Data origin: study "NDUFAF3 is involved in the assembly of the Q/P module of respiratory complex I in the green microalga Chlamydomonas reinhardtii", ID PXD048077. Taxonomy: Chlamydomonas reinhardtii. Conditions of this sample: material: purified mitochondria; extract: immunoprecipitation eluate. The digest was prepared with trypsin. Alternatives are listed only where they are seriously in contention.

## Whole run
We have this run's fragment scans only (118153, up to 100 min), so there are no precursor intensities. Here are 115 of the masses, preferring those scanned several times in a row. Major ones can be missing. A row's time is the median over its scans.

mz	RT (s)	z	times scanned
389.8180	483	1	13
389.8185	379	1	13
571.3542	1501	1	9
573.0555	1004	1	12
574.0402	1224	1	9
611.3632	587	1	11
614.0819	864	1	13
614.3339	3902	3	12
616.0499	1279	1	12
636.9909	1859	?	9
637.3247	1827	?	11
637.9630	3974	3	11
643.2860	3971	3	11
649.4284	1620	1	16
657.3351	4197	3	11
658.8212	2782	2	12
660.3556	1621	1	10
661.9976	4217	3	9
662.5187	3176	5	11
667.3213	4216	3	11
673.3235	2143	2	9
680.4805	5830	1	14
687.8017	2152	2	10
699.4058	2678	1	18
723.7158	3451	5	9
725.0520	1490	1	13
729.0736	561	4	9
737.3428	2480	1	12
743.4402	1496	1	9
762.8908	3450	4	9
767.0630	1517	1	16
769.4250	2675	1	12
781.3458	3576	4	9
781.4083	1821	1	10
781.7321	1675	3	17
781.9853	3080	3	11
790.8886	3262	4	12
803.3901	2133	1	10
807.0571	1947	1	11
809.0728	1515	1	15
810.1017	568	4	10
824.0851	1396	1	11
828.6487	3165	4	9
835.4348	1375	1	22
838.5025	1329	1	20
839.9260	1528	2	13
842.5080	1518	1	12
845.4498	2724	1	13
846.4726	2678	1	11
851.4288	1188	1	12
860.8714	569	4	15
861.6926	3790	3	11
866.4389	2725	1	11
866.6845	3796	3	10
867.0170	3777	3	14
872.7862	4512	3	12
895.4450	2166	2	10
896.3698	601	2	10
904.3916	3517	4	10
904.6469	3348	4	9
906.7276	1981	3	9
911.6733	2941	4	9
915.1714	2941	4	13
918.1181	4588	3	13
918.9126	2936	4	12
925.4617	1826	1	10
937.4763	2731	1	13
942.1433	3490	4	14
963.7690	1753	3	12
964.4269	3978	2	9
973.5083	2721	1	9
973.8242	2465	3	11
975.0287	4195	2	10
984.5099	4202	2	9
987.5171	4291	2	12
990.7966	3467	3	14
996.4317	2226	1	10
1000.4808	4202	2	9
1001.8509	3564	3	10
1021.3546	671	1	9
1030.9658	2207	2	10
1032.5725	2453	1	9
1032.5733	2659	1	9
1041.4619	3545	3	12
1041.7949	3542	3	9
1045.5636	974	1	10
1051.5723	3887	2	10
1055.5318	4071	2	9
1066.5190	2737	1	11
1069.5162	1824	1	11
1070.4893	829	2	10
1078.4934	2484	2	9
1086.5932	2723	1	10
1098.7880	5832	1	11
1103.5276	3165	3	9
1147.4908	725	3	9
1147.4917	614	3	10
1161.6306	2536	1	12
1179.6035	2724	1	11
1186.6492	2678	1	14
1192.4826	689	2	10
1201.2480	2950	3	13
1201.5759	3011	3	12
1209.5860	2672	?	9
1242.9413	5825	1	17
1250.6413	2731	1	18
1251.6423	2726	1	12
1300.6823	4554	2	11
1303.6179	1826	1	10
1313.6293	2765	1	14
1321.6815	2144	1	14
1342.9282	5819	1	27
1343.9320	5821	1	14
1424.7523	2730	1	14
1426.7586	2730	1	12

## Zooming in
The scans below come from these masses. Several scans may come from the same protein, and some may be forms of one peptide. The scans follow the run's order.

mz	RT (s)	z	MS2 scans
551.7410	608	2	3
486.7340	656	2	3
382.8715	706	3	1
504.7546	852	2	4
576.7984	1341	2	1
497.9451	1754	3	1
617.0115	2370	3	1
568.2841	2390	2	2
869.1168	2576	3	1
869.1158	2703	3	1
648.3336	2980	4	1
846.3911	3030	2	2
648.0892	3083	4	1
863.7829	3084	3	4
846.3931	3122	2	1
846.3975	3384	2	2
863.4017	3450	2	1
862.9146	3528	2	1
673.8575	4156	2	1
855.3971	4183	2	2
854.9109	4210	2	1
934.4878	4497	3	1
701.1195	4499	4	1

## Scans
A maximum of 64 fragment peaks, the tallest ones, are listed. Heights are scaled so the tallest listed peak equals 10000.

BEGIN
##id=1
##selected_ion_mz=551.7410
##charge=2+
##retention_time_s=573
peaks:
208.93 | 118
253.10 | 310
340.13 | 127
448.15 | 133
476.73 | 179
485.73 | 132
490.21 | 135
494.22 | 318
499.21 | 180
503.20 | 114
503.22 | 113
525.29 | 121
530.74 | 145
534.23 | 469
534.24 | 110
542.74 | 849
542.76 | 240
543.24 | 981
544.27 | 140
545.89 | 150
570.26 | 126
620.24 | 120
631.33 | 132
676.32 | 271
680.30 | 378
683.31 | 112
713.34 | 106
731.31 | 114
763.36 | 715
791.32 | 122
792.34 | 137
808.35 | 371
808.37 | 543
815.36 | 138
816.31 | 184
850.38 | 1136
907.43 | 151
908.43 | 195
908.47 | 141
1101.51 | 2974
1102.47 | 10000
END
Leading candidate: DHSSGLNC[Carbamidomethyl]GR, probability 90%
Source protein: Malate synthase (MS1, Q6X898)
Matched peaks: 676.32: y6 | 763.36: y7 | 850.38: y8 | 494.22: y9++ | 340.13: b3 | 542.74: parent-H2O++ | 543.24: parent-H2O++ iso1

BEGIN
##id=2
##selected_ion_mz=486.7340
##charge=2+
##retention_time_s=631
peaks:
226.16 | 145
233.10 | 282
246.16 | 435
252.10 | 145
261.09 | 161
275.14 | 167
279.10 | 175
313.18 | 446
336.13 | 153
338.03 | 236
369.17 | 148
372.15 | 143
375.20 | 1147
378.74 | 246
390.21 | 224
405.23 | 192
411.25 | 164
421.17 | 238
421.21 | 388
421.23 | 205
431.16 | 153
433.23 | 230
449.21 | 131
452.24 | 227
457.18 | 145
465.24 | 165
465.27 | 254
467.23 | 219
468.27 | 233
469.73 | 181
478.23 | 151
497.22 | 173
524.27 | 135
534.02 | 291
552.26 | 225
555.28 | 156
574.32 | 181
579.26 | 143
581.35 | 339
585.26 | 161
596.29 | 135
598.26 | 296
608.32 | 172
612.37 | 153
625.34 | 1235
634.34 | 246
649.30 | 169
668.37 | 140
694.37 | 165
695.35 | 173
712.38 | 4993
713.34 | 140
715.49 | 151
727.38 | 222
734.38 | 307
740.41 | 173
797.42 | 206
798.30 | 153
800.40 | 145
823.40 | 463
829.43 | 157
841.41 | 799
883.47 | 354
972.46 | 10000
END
Leading candidate: MESHLEAR, probability 98%
Source protein: Malate synthase (MS1, Q6X898)
Matched peaks: 246.16: y2 | 375.20: y3 | 625.34: y5 | 313.18: y5++ | 712.38: y6 | 841.41: y7 | 421.21: y7++ | 261.09: b2 | 598.26: b5 | 608.32: y5-NH3 | 694.37: y6-H2O | 695.35: y6-NH3 | 823.40: y7-H2O | 972.46: parent | 467.23: internal ESHL

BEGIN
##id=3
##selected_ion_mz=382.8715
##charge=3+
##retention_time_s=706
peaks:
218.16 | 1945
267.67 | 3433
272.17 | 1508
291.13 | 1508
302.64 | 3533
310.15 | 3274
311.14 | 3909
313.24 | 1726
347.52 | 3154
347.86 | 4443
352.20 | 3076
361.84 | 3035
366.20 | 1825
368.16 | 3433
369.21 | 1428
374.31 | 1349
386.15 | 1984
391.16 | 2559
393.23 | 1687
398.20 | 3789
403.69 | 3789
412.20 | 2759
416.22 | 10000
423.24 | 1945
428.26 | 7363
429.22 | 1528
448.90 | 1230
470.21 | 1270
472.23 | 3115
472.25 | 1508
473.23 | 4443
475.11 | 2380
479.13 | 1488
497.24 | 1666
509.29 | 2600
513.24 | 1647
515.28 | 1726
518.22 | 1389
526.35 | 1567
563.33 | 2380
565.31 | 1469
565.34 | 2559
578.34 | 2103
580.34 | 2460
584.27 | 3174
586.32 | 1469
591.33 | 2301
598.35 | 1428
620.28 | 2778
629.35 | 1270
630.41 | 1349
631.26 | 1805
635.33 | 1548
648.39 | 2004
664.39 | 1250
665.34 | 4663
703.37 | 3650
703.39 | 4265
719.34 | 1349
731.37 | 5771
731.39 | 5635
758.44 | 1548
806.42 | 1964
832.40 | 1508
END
Leading candidate: no confident match

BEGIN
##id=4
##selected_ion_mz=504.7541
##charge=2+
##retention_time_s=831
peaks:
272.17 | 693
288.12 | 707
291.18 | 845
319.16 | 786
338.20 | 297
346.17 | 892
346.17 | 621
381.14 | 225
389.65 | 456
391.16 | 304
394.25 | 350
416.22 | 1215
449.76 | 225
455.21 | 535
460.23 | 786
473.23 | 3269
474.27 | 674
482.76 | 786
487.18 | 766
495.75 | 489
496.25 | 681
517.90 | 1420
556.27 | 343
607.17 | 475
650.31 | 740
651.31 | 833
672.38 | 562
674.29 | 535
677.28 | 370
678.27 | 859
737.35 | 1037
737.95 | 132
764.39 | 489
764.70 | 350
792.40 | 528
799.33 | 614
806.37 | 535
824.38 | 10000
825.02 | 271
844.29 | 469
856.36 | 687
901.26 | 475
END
Leading candidate: AISYTGPN[Deamidated]GK, probability 95%
Source protein: Malate synthase (MS1, Q6X898)
Matched peaks: 319.16: y3 | 416.22: y4 | 473.23: y5 | 737.35: y7 | 824.38: y8 | 556.27: y6-H2O | 806.37: y8-H2O | 460.23: y9-H2O++ | 495.75: parent-H2O++

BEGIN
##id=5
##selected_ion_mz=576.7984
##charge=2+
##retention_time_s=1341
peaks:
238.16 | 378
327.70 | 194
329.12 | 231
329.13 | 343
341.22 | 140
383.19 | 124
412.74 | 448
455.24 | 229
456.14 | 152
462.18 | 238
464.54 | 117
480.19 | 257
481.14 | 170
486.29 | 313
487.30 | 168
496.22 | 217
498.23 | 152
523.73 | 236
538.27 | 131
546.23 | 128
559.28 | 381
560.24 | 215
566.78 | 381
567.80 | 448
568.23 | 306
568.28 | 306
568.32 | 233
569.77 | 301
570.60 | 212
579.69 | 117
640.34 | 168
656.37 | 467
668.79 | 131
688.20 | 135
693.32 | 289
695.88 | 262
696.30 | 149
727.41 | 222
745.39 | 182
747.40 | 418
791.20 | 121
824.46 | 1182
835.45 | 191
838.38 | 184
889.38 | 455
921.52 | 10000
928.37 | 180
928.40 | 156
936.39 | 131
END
Leading candidate: C[Carbamidomethyl]APPAPGLVDR, probability 90%
Source protein: Malate synthase (MS1, Q6X898)
Matched peaks: 656.37: y6 | 727.41: y7 | 824.46: y8 | 412.74: y8++ | 921.52: y9 | 329.13: b3 | 567.80: parent-H2O++ | 568.28: parent-NH3++

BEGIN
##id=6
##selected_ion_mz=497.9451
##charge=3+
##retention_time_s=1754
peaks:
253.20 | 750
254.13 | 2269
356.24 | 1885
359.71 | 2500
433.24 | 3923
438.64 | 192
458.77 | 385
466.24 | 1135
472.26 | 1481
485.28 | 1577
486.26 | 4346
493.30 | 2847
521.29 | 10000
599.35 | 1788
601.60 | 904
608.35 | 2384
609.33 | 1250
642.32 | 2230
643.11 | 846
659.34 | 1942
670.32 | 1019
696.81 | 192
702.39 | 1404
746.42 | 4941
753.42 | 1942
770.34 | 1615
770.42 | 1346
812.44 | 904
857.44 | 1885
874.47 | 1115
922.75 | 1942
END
Leading candidate: LRNHPQFVLPDR, probability 90%
Source protein: Malate synthase (MS1, Q6X898)
Matched peaks: 599.35: y5 | 874.47: y7 | 486.26: y8++ | 521.29: b4 | 746.42: b6 | 659.34: b11++ | 857.44: y7-NH3 | 356.24: a3 | 493.30: a4

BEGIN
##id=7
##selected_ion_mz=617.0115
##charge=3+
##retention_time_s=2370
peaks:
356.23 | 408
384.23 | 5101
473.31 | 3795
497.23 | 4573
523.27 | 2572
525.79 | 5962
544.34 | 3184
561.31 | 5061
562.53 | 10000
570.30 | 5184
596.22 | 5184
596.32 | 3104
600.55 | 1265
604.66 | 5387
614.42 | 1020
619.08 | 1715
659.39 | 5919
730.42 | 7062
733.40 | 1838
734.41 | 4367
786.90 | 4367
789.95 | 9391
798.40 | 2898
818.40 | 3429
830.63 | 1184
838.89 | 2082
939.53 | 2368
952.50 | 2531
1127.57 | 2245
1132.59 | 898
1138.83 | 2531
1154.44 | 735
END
Leading candidate: AAQIPIKDDPAANAAALAK, probability 90%
Source protein: Malate synthase (MS1, Q6X898)
Matched peaks: 473.31: y5 | 544.34: y6 | 1127.57: y12 | 733.40: y15++ | 789.95: y16++ | 952.50: b9 | 596.32: b12++

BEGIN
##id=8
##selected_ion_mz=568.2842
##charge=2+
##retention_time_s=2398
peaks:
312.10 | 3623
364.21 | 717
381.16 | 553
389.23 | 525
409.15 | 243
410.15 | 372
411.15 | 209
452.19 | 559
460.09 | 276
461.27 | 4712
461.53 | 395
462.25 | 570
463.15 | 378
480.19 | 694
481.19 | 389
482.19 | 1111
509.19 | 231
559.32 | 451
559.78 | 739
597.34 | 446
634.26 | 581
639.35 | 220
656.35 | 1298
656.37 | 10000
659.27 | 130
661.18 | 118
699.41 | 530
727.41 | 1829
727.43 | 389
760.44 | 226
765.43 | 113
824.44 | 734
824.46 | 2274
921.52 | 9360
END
Relative to scan 5, this peptide measures about 17.03 Da lighter. Shared peaks include that scan's y6, y7, y8 and y9. Shifted by that mass: scan 5's b3 to 312.10.
Leading candidate: C[Pyro-carbamidomethyl]APPAPGLVDR, probability 75%
Source protein: Malate synthase (MS1, Q6X898), if the peptide is right
Matched peaks: 559.32: y5 | 656.37: y6 | 727.41: y7 | 364.21: y7++ | 824.46: y8 | 921.52: y9 | 461.27: y9++ | 312.10: b3 | 409.15: b4 | 480.19: b5 | 634.26: b7 | 639.35: y6-NH3 | 381.16: a4 | 452.19: a5

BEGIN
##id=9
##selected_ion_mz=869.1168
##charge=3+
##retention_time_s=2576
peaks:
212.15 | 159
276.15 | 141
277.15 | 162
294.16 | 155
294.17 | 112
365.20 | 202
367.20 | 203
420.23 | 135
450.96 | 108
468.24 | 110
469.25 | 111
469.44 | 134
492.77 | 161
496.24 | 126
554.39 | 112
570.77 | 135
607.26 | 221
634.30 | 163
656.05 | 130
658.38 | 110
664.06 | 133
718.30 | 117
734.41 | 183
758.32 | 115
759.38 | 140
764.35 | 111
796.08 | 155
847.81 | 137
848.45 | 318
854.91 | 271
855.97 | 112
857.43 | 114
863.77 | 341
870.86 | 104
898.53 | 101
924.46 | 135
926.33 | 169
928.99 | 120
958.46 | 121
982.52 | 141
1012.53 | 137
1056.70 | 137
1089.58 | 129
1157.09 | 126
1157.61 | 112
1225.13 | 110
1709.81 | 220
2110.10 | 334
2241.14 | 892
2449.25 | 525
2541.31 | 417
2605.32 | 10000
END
Leading candidate: GVHAMGGM[Oxidation]AAQIPIKDDPAANAAALAK, probability 85%; or GVHAM[Oxidation]GGMAAQIPIKDDPAANAAALAK, probability 5%
The fragments leave the site open.
Source protein: Malate synthase (MS1, Q6X898)
Matched peaks under the best match: 658.38: y7 | 1012.53: y11 | 2110.10: y22 | 2241.14: y23 | 2449.25: y25 | 1225.13: y25++ | 294.16: b3 | 365.20: b4 | 570.77: b12++ | 854.91: b17++ | 276.15: b3-H2O | 764.35: b9-CH4SO | 2605.32: parent

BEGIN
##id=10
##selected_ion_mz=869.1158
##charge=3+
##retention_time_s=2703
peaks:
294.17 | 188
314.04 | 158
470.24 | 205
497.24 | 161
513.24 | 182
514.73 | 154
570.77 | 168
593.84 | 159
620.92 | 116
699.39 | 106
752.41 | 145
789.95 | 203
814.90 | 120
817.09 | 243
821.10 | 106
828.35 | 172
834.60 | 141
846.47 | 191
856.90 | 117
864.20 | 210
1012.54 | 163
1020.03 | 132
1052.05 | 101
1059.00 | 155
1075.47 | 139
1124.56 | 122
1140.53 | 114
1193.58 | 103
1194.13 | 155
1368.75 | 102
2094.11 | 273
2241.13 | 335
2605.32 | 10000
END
Same precursor as scan 9, but 2 min later. A modification may sit on another residue here, which would move the fragments between the two sites. Shared peaks include that scan's b12++, y11 and y23.
Leading candidate: GVHAM[Oxidation]GGMAAQIPIKDDPAANAAALAK, probability 65%; or GVHAMGGM[Oxidation]AAQIPIKDDPAANAAALAK, probability 25%
The fragments leave the site open.
Source protein: Malate synthase (MS1, Q6X898)
Matched peaks under the best match: 1012.54: y11 | 1368.75: y14 | 789.95: y16++ | 2094.11: y22 | 2241.13: y23 | 828.35: b9 | 1140.53: b12 | 570.77: b12++ | 2605.32: parent

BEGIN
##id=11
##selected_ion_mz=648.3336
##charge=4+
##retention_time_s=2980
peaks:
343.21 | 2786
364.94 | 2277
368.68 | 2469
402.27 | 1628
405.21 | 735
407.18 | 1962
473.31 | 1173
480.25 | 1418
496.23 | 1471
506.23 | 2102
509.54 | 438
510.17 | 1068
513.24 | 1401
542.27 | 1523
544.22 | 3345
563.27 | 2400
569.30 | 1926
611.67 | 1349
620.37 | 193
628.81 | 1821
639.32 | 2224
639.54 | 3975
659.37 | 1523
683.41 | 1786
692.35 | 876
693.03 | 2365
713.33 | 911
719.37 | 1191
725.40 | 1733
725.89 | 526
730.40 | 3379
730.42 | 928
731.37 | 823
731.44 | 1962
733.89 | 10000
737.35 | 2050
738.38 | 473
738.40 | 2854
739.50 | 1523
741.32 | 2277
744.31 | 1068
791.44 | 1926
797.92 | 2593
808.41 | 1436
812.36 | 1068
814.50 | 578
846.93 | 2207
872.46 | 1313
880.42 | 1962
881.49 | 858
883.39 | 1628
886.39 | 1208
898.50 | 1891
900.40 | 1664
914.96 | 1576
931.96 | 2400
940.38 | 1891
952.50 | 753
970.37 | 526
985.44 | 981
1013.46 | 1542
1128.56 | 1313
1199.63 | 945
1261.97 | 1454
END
Leading candidate: GVHAMGGMAAQIPIKDDPAAN[Deamidated]AAALAK, probability 85%
Source protein: Malate synthase (MS1, Q6X898)
Matched peaks: 402.27: y4 | 473.31: y5 | 659.37: y7 | 730.42: y8 | 898.50: y10 | 1128.56: y12 | 733.89: y15++ | 496.23: b5 | 741.32: b8 | 812.36: b9 | 883.39: b10 | 506.23: b11++ | 846.93: b17++ | 881.49: y10-NH3 | 713.33: a8 | 569.30: internal PIKDD

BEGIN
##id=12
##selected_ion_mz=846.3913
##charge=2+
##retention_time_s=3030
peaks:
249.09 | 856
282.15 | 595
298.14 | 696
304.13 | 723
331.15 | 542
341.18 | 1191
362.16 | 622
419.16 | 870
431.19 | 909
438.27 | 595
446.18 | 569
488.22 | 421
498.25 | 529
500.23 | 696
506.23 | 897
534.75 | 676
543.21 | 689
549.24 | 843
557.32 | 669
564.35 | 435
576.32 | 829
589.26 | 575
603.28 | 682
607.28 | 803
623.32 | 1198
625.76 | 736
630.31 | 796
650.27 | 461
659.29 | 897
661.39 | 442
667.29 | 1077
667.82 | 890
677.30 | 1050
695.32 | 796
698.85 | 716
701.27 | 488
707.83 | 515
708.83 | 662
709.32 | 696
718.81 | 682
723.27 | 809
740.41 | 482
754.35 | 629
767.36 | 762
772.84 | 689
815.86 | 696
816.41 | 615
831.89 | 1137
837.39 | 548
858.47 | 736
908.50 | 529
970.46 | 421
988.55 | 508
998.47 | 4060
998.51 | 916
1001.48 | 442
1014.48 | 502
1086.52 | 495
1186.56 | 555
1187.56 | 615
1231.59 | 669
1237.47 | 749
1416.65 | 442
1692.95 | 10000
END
Leading candidate: SAVTM[Oxidation]TSPFMDAYVR, probability 99%
Source protein: Malate synthase (MS1, Q6X898)
Matched peaks: 623.32: y5 | 754.35: y6 | 998.47: y8 | 1186.56: y10 | 667.29: y11++ | 767.36: y13++ | 506.23: b5 | 607.28: b6 | 534.75: y9-NH3++ | 1416.65: y12-H2O | 708.83: y12-H2O++ | 709.32: y12-NH3++ | 341.18: b4-H2O | 488.22: b5-H2O | 589.26: b6-H2O | 630.31: b7-CH4SO | 837.39: parent-H2O++ | 1187.56: y10 iso1

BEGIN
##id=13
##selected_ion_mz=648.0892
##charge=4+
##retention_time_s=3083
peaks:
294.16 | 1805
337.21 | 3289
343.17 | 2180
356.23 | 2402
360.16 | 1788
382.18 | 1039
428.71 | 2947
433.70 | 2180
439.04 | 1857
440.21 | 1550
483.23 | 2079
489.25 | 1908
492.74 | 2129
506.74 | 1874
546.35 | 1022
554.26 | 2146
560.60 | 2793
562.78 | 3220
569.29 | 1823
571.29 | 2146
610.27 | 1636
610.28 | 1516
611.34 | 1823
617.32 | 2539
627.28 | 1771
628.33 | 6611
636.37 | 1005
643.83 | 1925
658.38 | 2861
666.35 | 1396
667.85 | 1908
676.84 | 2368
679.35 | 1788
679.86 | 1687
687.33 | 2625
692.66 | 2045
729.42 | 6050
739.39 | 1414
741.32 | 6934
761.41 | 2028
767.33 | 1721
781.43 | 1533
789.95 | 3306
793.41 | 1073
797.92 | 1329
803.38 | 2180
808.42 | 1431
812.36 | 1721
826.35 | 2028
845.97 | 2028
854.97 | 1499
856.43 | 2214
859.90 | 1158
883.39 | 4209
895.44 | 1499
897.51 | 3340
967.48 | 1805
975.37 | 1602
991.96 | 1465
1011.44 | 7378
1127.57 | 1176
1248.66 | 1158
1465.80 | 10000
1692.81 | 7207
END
Against scan 11, the neutral mass is about 0.98 Da lighter. Shared peaks include scan 11's b8, b9 and b10. Shifted by that mass: that scan's y7 to 658.38, y10 to 897.51, y12 to 1127.57.
Leading candidate: GVHAMGGMAAQIPIKDDPAANAAALAK, probability 99%
Source protein: Malate synthase (MS1, Q6X898)
Matched peaks: 658.38: y7 | 729.42: y8 | 897.51: y10 | 1127.57: y12 | 628.33: y13++ | 1465.80: y15 | 789.95: y16++ | 294.16: b3 | 610.27: b7 | 741.32: b8 | 812.36: b9 | 883.39: b10 | 1011.44: b11 | 562.78: b12++ | 667.85: b14++ | 1692.81: b17 | 895.44: b18++ | 781.43: y16-NH3++ | 554.26: b12-NH3++ | 643.83: parent-NH3++++ | 569.29: internal PIKDD | 666.35: internal PIKDDP

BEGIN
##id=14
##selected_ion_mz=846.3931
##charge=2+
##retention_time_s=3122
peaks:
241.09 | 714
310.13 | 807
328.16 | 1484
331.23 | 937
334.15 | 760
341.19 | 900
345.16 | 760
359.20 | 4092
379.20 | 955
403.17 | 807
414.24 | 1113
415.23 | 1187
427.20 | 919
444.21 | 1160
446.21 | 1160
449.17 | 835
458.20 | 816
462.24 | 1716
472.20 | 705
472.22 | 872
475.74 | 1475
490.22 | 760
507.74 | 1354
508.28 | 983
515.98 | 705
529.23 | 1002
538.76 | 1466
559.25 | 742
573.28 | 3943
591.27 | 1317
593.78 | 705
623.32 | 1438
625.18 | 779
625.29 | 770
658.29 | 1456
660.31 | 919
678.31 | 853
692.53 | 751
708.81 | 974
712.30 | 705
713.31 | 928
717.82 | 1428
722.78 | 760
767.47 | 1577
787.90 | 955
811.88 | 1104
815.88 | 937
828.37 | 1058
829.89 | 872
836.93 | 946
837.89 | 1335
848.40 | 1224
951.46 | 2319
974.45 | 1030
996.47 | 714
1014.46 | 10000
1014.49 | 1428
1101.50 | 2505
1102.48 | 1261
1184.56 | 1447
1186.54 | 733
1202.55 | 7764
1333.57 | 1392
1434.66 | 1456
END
Leading candidate: SAVTMTSPFM[Oxidation]DAYVR, probability 99%
Source protein: Malate synthase (MS1, Q6X898)
Matched peaks: 508.28: y4 | 623.32: y5 | 1014.46: y8 | 507.74: y8++ | 1101.50: y9 | 1202.55: y10 | 1333.57: y11 | 1434.66: y12 | 717.82: y12++ | 359.20: b4 | 591.27: b6 | 678.31: b7 | 996.47: y8-H2O | 475.74: y8-CH4SO++ | 1184.56: y10-H2O | 658.29: y11-H2O++ | 708.81: y12-H2O++ | 472.22: b5-H2O | 573.28: b6-H2O | 660.31: b7-H2O | 837.89: parent-NH3++

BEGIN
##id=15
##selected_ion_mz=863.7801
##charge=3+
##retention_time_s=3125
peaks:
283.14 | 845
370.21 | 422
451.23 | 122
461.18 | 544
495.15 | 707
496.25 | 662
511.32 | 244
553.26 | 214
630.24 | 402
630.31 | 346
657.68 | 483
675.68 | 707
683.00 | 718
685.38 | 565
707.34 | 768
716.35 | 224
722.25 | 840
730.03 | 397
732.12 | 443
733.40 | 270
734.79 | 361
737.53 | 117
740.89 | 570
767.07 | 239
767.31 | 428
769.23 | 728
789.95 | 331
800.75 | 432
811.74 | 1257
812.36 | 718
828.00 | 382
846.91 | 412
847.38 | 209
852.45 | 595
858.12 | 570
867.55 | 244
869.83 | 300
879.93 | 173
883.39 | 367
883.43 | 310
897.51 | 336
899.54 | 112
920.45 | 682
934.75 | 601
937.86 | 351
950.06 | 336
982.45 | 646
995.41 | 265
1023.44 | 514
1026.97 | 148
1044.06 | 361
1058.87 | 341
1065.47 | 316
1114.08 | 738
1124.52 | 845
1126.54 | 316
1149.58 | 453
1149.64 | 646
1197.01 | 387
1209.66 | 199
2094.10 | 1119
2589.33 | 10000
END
Same neutral mass as scan 13, in a different charge state. Recurring here: that scan's b10, y10 and y16++.
Leading candidate: GVHAMGGMAAQIPIKDDPAANAAALAK, probability 90%
Source protein: Malate synthase (MS1, Q6X898)
Matched peaks: 897.51: y10 | 733.40: y15++ | 789.95: y16++ | 2094.10: y22 | 811.74: y25+++ | 553.26: b6 | 883.39: b10 | 846.91: b17++ | 2589.33: parent

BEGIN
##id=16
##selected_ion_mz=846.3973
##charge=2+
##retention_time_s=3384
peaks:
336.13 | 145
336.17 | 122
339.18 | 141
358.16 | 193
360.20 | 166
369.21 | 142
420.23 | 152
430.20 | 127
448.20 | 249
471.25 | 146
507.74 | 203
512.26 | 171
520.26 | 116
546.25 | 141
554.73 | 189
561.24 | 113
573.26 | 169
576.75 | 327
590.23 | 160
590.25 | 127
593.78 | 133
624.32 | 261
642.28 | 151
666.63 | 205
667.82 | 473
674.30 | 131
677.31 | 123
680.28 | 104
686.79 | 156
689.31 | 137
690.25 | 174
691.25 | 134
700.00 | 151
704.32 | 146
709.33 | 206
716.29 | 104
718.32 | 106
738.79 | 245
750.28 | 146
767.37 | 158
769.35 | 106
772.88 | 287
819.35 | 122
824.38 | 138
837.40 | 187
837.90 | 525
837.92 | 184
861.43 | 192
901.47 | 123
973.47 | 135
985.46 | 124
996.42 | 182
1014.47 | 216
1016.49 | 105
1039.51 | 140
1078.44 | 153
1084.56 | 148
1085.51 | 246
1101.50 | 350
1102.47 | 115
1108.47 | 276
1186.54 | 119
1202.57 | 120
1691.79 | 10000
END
Leading candidate: SAVTMTSPFM[Oxidation]DAYVR, probability 35%
Source protein: Malate synthase (MS1, Q6X898), if the peptide is right
Matched peaks: 1014.47: y8 | 507.74: y8++ | 1101.50: y9 | 1202.57: y10 | 767.37: y13++ | 420.23: y3-NH3 | 709.33: y12-NH3++ | 573.26: b6-H2O | 837.40: parent-H2O++ | 837.90: parent-NH3++ | 1691.79: parent

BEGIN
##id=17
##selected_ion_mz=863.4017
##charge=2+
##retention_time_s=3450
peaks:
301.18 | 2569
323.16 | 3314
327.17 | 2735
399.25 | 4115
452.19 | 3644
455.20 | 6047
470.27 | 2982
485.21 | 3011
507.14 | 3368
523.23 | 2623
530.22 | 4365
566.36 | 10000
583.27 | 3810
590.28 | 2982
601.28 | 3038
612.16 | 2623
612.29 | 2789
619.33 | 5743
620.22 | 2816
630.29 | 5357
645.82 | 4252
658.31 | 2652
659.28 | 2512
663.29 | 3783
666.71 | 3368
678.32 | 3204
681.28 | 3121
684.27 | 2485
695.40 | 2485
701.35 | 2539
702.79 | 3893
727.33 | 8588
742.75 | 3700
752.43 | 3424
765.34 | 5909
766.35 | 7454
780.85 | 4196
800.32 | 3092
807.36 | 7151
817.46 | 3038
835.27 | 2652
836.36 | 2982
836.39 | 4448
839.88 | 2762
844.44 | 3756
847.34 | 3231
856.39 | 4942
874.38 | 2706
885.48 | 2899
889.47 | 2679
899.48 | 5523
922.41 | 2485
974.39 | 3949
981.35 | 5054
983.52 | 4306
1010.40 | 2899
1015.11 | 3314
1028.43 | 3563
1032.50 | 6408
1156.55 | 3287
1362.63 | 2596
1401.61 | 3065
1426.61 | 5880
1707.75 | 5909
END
Leading candidate: LWN[Deamidated]DVFNASQDM[Oxidation]LR, probability 75%
Source protein: Malate synthase (MS1, Q6X898), if the peptide is right
Matched peaks: 678.32: y5 | 765.34: y6 | 836.39: y7 | 1426.61: y12 | 530.22: b4 | 701.35: y6-CH4SO

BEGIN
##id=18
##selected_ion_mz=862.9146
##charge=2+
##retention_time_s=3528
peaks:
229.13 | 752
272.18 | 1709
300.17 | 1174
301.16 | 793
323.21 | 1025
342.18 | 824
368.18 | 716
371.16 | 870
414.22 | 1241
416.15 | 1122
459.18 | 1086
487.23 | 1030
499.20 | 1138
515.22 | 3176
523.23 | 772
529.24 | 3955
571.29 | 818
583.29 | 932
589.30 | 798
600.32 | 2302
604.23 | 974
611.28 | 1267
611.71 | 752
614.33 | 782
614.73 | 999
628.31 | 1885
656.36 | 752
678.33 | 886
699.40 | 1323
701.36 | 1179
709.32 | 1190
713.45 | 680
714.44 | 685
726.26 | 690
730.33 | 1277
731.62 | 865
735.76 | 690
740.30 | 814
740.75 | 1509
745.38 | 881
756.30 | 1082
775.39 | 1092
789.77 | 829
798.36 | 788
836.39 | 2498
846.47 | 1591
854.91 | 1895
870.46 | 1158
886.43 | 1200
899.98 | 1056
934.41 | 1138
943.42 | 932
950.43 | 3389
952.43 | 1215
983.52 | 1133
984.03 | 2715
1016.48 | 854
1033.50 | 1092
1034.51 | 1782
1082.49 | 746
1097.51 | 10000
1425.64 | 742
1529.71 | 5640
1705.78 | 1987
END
Leading candidate: LWNDVFNASQDM[Oxidation]LR, probability 99%
Source protein: Malate synthase (MS1, Q6X898)
Matched peaks: 678.33: y5 | 836.39: y7 | 950.43: y8 | 1097.51: y9 | 1425.64: y12 | 300.17: b2 | 414.22: b3 | 529.24: b4 | 628.31: b5 | 775.39: b6 | 614.33: y5-CH4SO | 701.36: y6-CH4SO | 886.43: y8-CH4SO | 611.28: b5-NH3 | 943.42: b8-NH3 | 272.18: a2 | 416.15: internal WND | 515.22: internal WNDV

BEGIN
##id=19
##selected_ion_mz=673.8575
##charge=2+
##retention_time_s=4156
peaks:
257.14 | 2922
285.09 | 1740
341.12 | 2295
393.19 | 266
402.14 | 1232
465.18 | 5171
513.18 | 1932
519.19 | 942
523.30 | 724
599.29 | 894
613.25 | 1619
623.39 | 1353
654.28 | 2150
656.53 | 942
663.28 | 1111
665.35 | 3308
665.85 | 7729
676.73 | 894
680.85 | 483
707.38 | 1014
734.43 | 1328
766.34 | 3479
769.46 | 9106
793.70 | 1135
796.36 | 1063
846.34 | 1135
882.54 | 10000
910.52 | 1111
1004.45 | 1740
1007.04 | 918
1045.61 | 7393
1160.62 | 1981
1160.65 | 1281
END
Leading candidate: WDYIFSFIKK, probability 90%
Source protein: Malate synthase (MS1, Q6X898)
Matched peaks: 769.46: y6 | 882.54: y7 | 1045.61: y8 | 523.30: y8++ | 1160.62: y9 | 465.18: b3 | 665.35: parent-NH3++

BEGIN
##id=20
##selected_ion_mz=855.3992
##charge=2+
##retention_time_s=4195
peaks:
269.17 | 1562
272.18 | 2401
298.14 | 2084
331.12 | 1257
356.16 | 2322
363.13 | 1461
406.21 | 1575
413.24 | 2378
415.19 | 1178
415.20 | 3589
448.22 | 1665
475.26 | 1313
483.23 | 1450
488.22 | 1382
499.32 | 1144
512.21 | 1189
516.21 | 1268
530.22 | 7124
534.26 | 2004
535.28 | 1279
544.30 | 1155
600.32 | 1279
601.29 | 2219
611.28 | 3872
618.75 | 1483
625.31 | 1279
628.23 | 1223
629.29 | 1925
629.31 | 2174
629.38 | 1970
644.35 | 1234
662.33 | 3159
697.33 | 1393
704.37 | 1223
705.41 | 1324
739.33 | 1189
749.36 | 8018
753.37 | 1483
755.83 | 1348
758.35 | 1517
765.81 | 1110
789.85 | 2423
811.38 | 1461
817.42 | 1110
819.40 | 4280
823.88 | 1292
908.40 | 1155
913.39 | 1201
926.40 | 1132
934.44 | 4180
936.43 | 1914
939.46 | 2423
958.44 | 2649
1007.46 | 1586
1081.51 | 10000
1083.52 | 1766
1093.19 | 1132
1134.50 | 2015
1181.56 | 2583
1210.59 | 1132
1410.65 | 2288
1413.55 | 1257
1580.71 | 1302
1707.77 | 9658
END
Leading candidate: LWN[Deamidated]DVFNASQDMLR, probability 98%
Source protein: Malate synthase (MS1, Q6X898)
Matched peaks: 534.26: y4 | 662.33: y5 | 749.36: y6 | 934.44: y8 | 1081.51: y9 | 1410.65: y12 | 415.20: b3 | 530.22: b4 | 629.29: b5 | 789.85: y13-H2O++ | 512.21: b4-H2O | 611.28: b5-H2O | 758.35: b6-H2O | 272.18: a2 | 516.21: internal WN[Deamidated]DV

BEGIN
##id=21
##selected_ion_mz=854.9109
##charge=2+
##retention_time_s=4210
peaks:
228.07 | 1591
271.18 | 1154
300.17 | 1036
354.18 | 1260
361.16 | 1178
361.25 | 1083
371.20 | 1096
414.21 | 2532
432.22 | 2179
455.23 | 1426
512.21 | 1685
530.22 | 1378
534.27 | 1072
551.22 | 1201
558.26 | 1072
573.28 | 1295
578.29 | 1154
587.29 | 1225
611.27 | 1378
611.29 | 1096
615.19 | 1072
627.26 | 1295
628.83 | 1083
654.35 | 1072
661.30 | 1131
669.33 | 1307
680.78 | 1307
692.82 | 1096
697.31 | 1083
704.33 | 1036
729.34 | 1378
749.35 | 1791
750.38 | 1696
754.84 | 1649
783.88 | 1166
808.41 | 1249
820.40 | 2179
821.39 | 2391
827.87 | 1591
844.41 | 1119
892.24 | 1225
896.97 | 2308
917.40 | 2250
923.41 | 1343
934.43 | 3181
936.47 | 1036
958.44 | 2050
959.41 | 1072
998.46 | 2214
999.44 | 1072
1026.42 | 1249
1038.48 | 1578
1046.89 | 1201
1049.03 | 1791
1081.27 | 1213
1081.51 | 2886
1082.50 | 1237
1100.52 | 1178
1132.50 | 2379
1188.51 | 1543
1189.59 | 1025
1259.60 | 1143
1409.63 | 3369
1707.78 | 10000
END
Against scan 20, the neutral mass is about 0.98 Da lighter. The peaks in common include that scan's y4, y6, y8 and y9.
Leading candidate: LWNDVFNASQDMLR, probability 99%
Source protein: Malate synthase (MS1, Q6X898)
Matched peaks: 534.27: y4 | 749.35: y6 | 820.40: y7 | 934.43: y8 | 1081.51: y9 | 1409.63: y12 | 414.21: b3 | 271.18: y2-NH3 | 917.40: y8-NH3 | 512.21: b4-NH3 | 611.27: b5-NH3 | 432.22: internal VFNA

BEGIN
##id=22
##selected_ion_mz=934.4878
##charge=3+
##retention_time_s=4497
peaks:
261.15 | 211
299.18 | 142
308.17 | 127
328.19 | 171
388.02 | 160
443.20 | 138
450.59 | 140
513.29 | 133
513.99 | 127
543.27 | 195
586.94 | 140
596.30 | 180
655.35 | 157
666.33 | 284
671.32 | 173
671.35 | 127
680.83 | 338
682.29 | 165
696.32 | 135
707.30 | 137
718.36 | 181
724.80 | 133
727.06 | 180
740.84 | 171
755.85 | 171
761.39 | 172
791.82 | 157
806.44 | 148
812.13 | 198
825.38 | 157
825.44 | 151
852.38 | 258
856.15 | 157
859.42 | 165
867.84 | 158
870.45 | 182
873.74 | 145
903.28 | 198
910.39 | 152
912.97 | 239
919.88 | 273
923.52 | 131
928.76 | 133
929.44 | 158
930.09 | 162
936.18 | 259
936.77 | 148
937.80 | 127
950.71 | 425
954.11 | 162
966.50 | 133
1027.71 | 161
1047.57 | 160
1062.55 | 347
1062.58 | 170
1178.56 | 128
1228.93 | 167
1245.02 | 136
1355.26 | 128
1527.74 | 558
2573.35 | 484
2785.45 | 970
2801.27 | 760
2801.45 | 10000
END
Leading candidate: EVVAGHDGTWVAHPALVPIAMEIFNK, probability 60%
Source protein: Malate synthase (MS1, Q6X898), if the peptide is right
Matched peaks: 261.15: y2 | 1062.58: y9 | 1047.57: y19++ | 2573.35: y24 | 328.19: b3 | 1527.74: b15 | 870.45: b17++ | 671.32: b13-H2O++ | 966.50: b19-H2O++ | 2801.45: parent

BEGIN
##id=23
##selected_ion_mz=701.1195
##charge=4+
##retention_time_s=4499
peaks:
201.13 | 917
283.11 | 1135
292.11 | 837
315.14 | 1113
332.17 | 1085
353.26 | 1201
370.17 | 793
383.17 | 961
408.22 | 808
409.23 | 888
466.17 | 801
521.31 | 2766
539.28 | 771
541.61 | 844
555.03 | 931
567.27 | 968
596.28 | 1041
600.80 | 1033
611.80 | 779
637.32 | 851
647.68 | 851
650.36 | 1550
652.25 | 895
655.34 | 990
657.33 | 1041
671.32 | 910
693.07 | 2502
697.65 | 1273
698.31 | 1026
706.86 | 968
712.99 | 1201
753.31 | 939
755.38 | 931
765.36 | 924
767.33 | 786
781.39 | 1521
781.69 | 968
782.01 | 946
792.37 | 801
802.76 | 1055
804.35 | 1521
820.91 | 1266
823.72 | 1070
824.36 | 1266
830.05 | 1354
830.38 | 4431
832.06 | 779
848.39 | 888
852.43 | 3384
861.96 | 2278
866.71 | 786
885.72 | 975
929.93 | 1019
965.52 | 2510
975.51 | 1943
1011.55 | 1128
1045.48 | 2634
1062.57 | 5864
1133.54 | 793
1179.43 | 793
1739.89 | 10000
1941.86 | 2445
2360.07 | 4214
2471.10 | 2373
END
Leading candidate: EVVAGHDGTWVAHPALVPIAMEIFNK, probability 90%
Source protein: Malate synthase (MS1, Q6X898)
Matched peaks: 408.22: y3 | 521.31: y4 | 650.36: y5 | 781.39: y6 | 852.43: y7 | 965.52: y8 | 1062.57: y9 | 765.36: b8 | 611.80: b12++ | 820.91: b16++ | 1739.89: b17 | 975.51: b19++ | 848.39: b9-H2O | 1133.54: b11-H2O | 567.27: b11-H2O++ | 671.32: b13-H2O++ | 755.38: b15-H2O++

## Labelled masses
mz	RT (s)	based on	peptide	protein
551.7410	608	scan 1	DHSSGLNC[Carbamidomethyl]GR	MS1
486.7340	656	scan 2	MESHLEAR	MS1
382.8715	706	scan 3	unlabelled	-
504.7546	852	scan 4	AISYTGPN[Deamidated]GK	MS1
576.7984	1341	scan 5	C[Carbamidomethyl]APPAPGLVDR	MS1
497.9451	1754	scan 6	LRNHPQFVLPDR	MS1
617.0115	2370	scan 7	AAQIPIKDDPAANAAALAK	MS1
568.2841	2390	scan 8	C[Pyro-carbamidomethyl]APPAPGLVDR (uncertain)	MS1, if the peptide is right
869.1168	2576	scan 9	GVHAMGGM[Oxidation]AAQIPIKDDPAANAAALAK (site uncertain)	MS1
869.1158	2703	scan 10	GVHAM[Oxidation]GGMAAQIPIKDDPAANAAALAK (site uncertain)	MS1
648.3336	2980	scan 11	GVHAMGGMAAQIPIKDDPAAN[Deamidated]AAALAK	MS1
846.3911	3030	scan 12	SAVTM[Oxidation]TSPFMDAYVR	MS1
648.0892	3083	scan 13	GVHAMGGMAAQIPIKDDPAANAAALAK	MS1
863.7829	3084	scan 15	GVHAMGGMAAQIPIKDDPAANAAALAK	MS1
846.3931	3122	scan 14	SAVTMTSPFM[Oxidation]DAYVR	MS1
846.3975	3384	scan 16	SAVTMTSPFM[Oxidation]DAYVR (only a guess)	MS1, if the peptide is right
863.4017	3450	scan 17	LWN[Deamidated]DVFNASQDM[Oxidation]LR (uncertain)	MS1, if the peptide is right
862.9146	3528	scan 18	LWNDVFNASQDM[Oxidation]LR	MS1
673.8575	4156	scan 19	WDYIFSFIKK	MS1
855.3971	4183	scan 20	LWN[Deamidated]DVFNASQDMLR	MS1
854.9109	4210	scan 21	LWNDVFNASQDMLR	MS1
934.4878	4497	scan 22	EVVAGHDGTWVAHPALVPIAMEIFNK (uncertain)	MS1, if the peptide is right
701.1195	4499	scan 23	EVVAGHDGTWVAHPALVPIAMEIFNK	MS1

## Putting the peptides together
- Scans 1, 2, 4, 5, 6, 7, 9, 10, 11, 12, 13, 14, 15, 18, 19, 20, 21 and 23: 11 peptides of Malate synthase (MS1, Q6X898). These scans cover residues 79-89, 142-151, 217-238, 268-314, 324-350 and 358-383 of its 546 residues. Scans 8, 16, 17 and 22 may belong here too.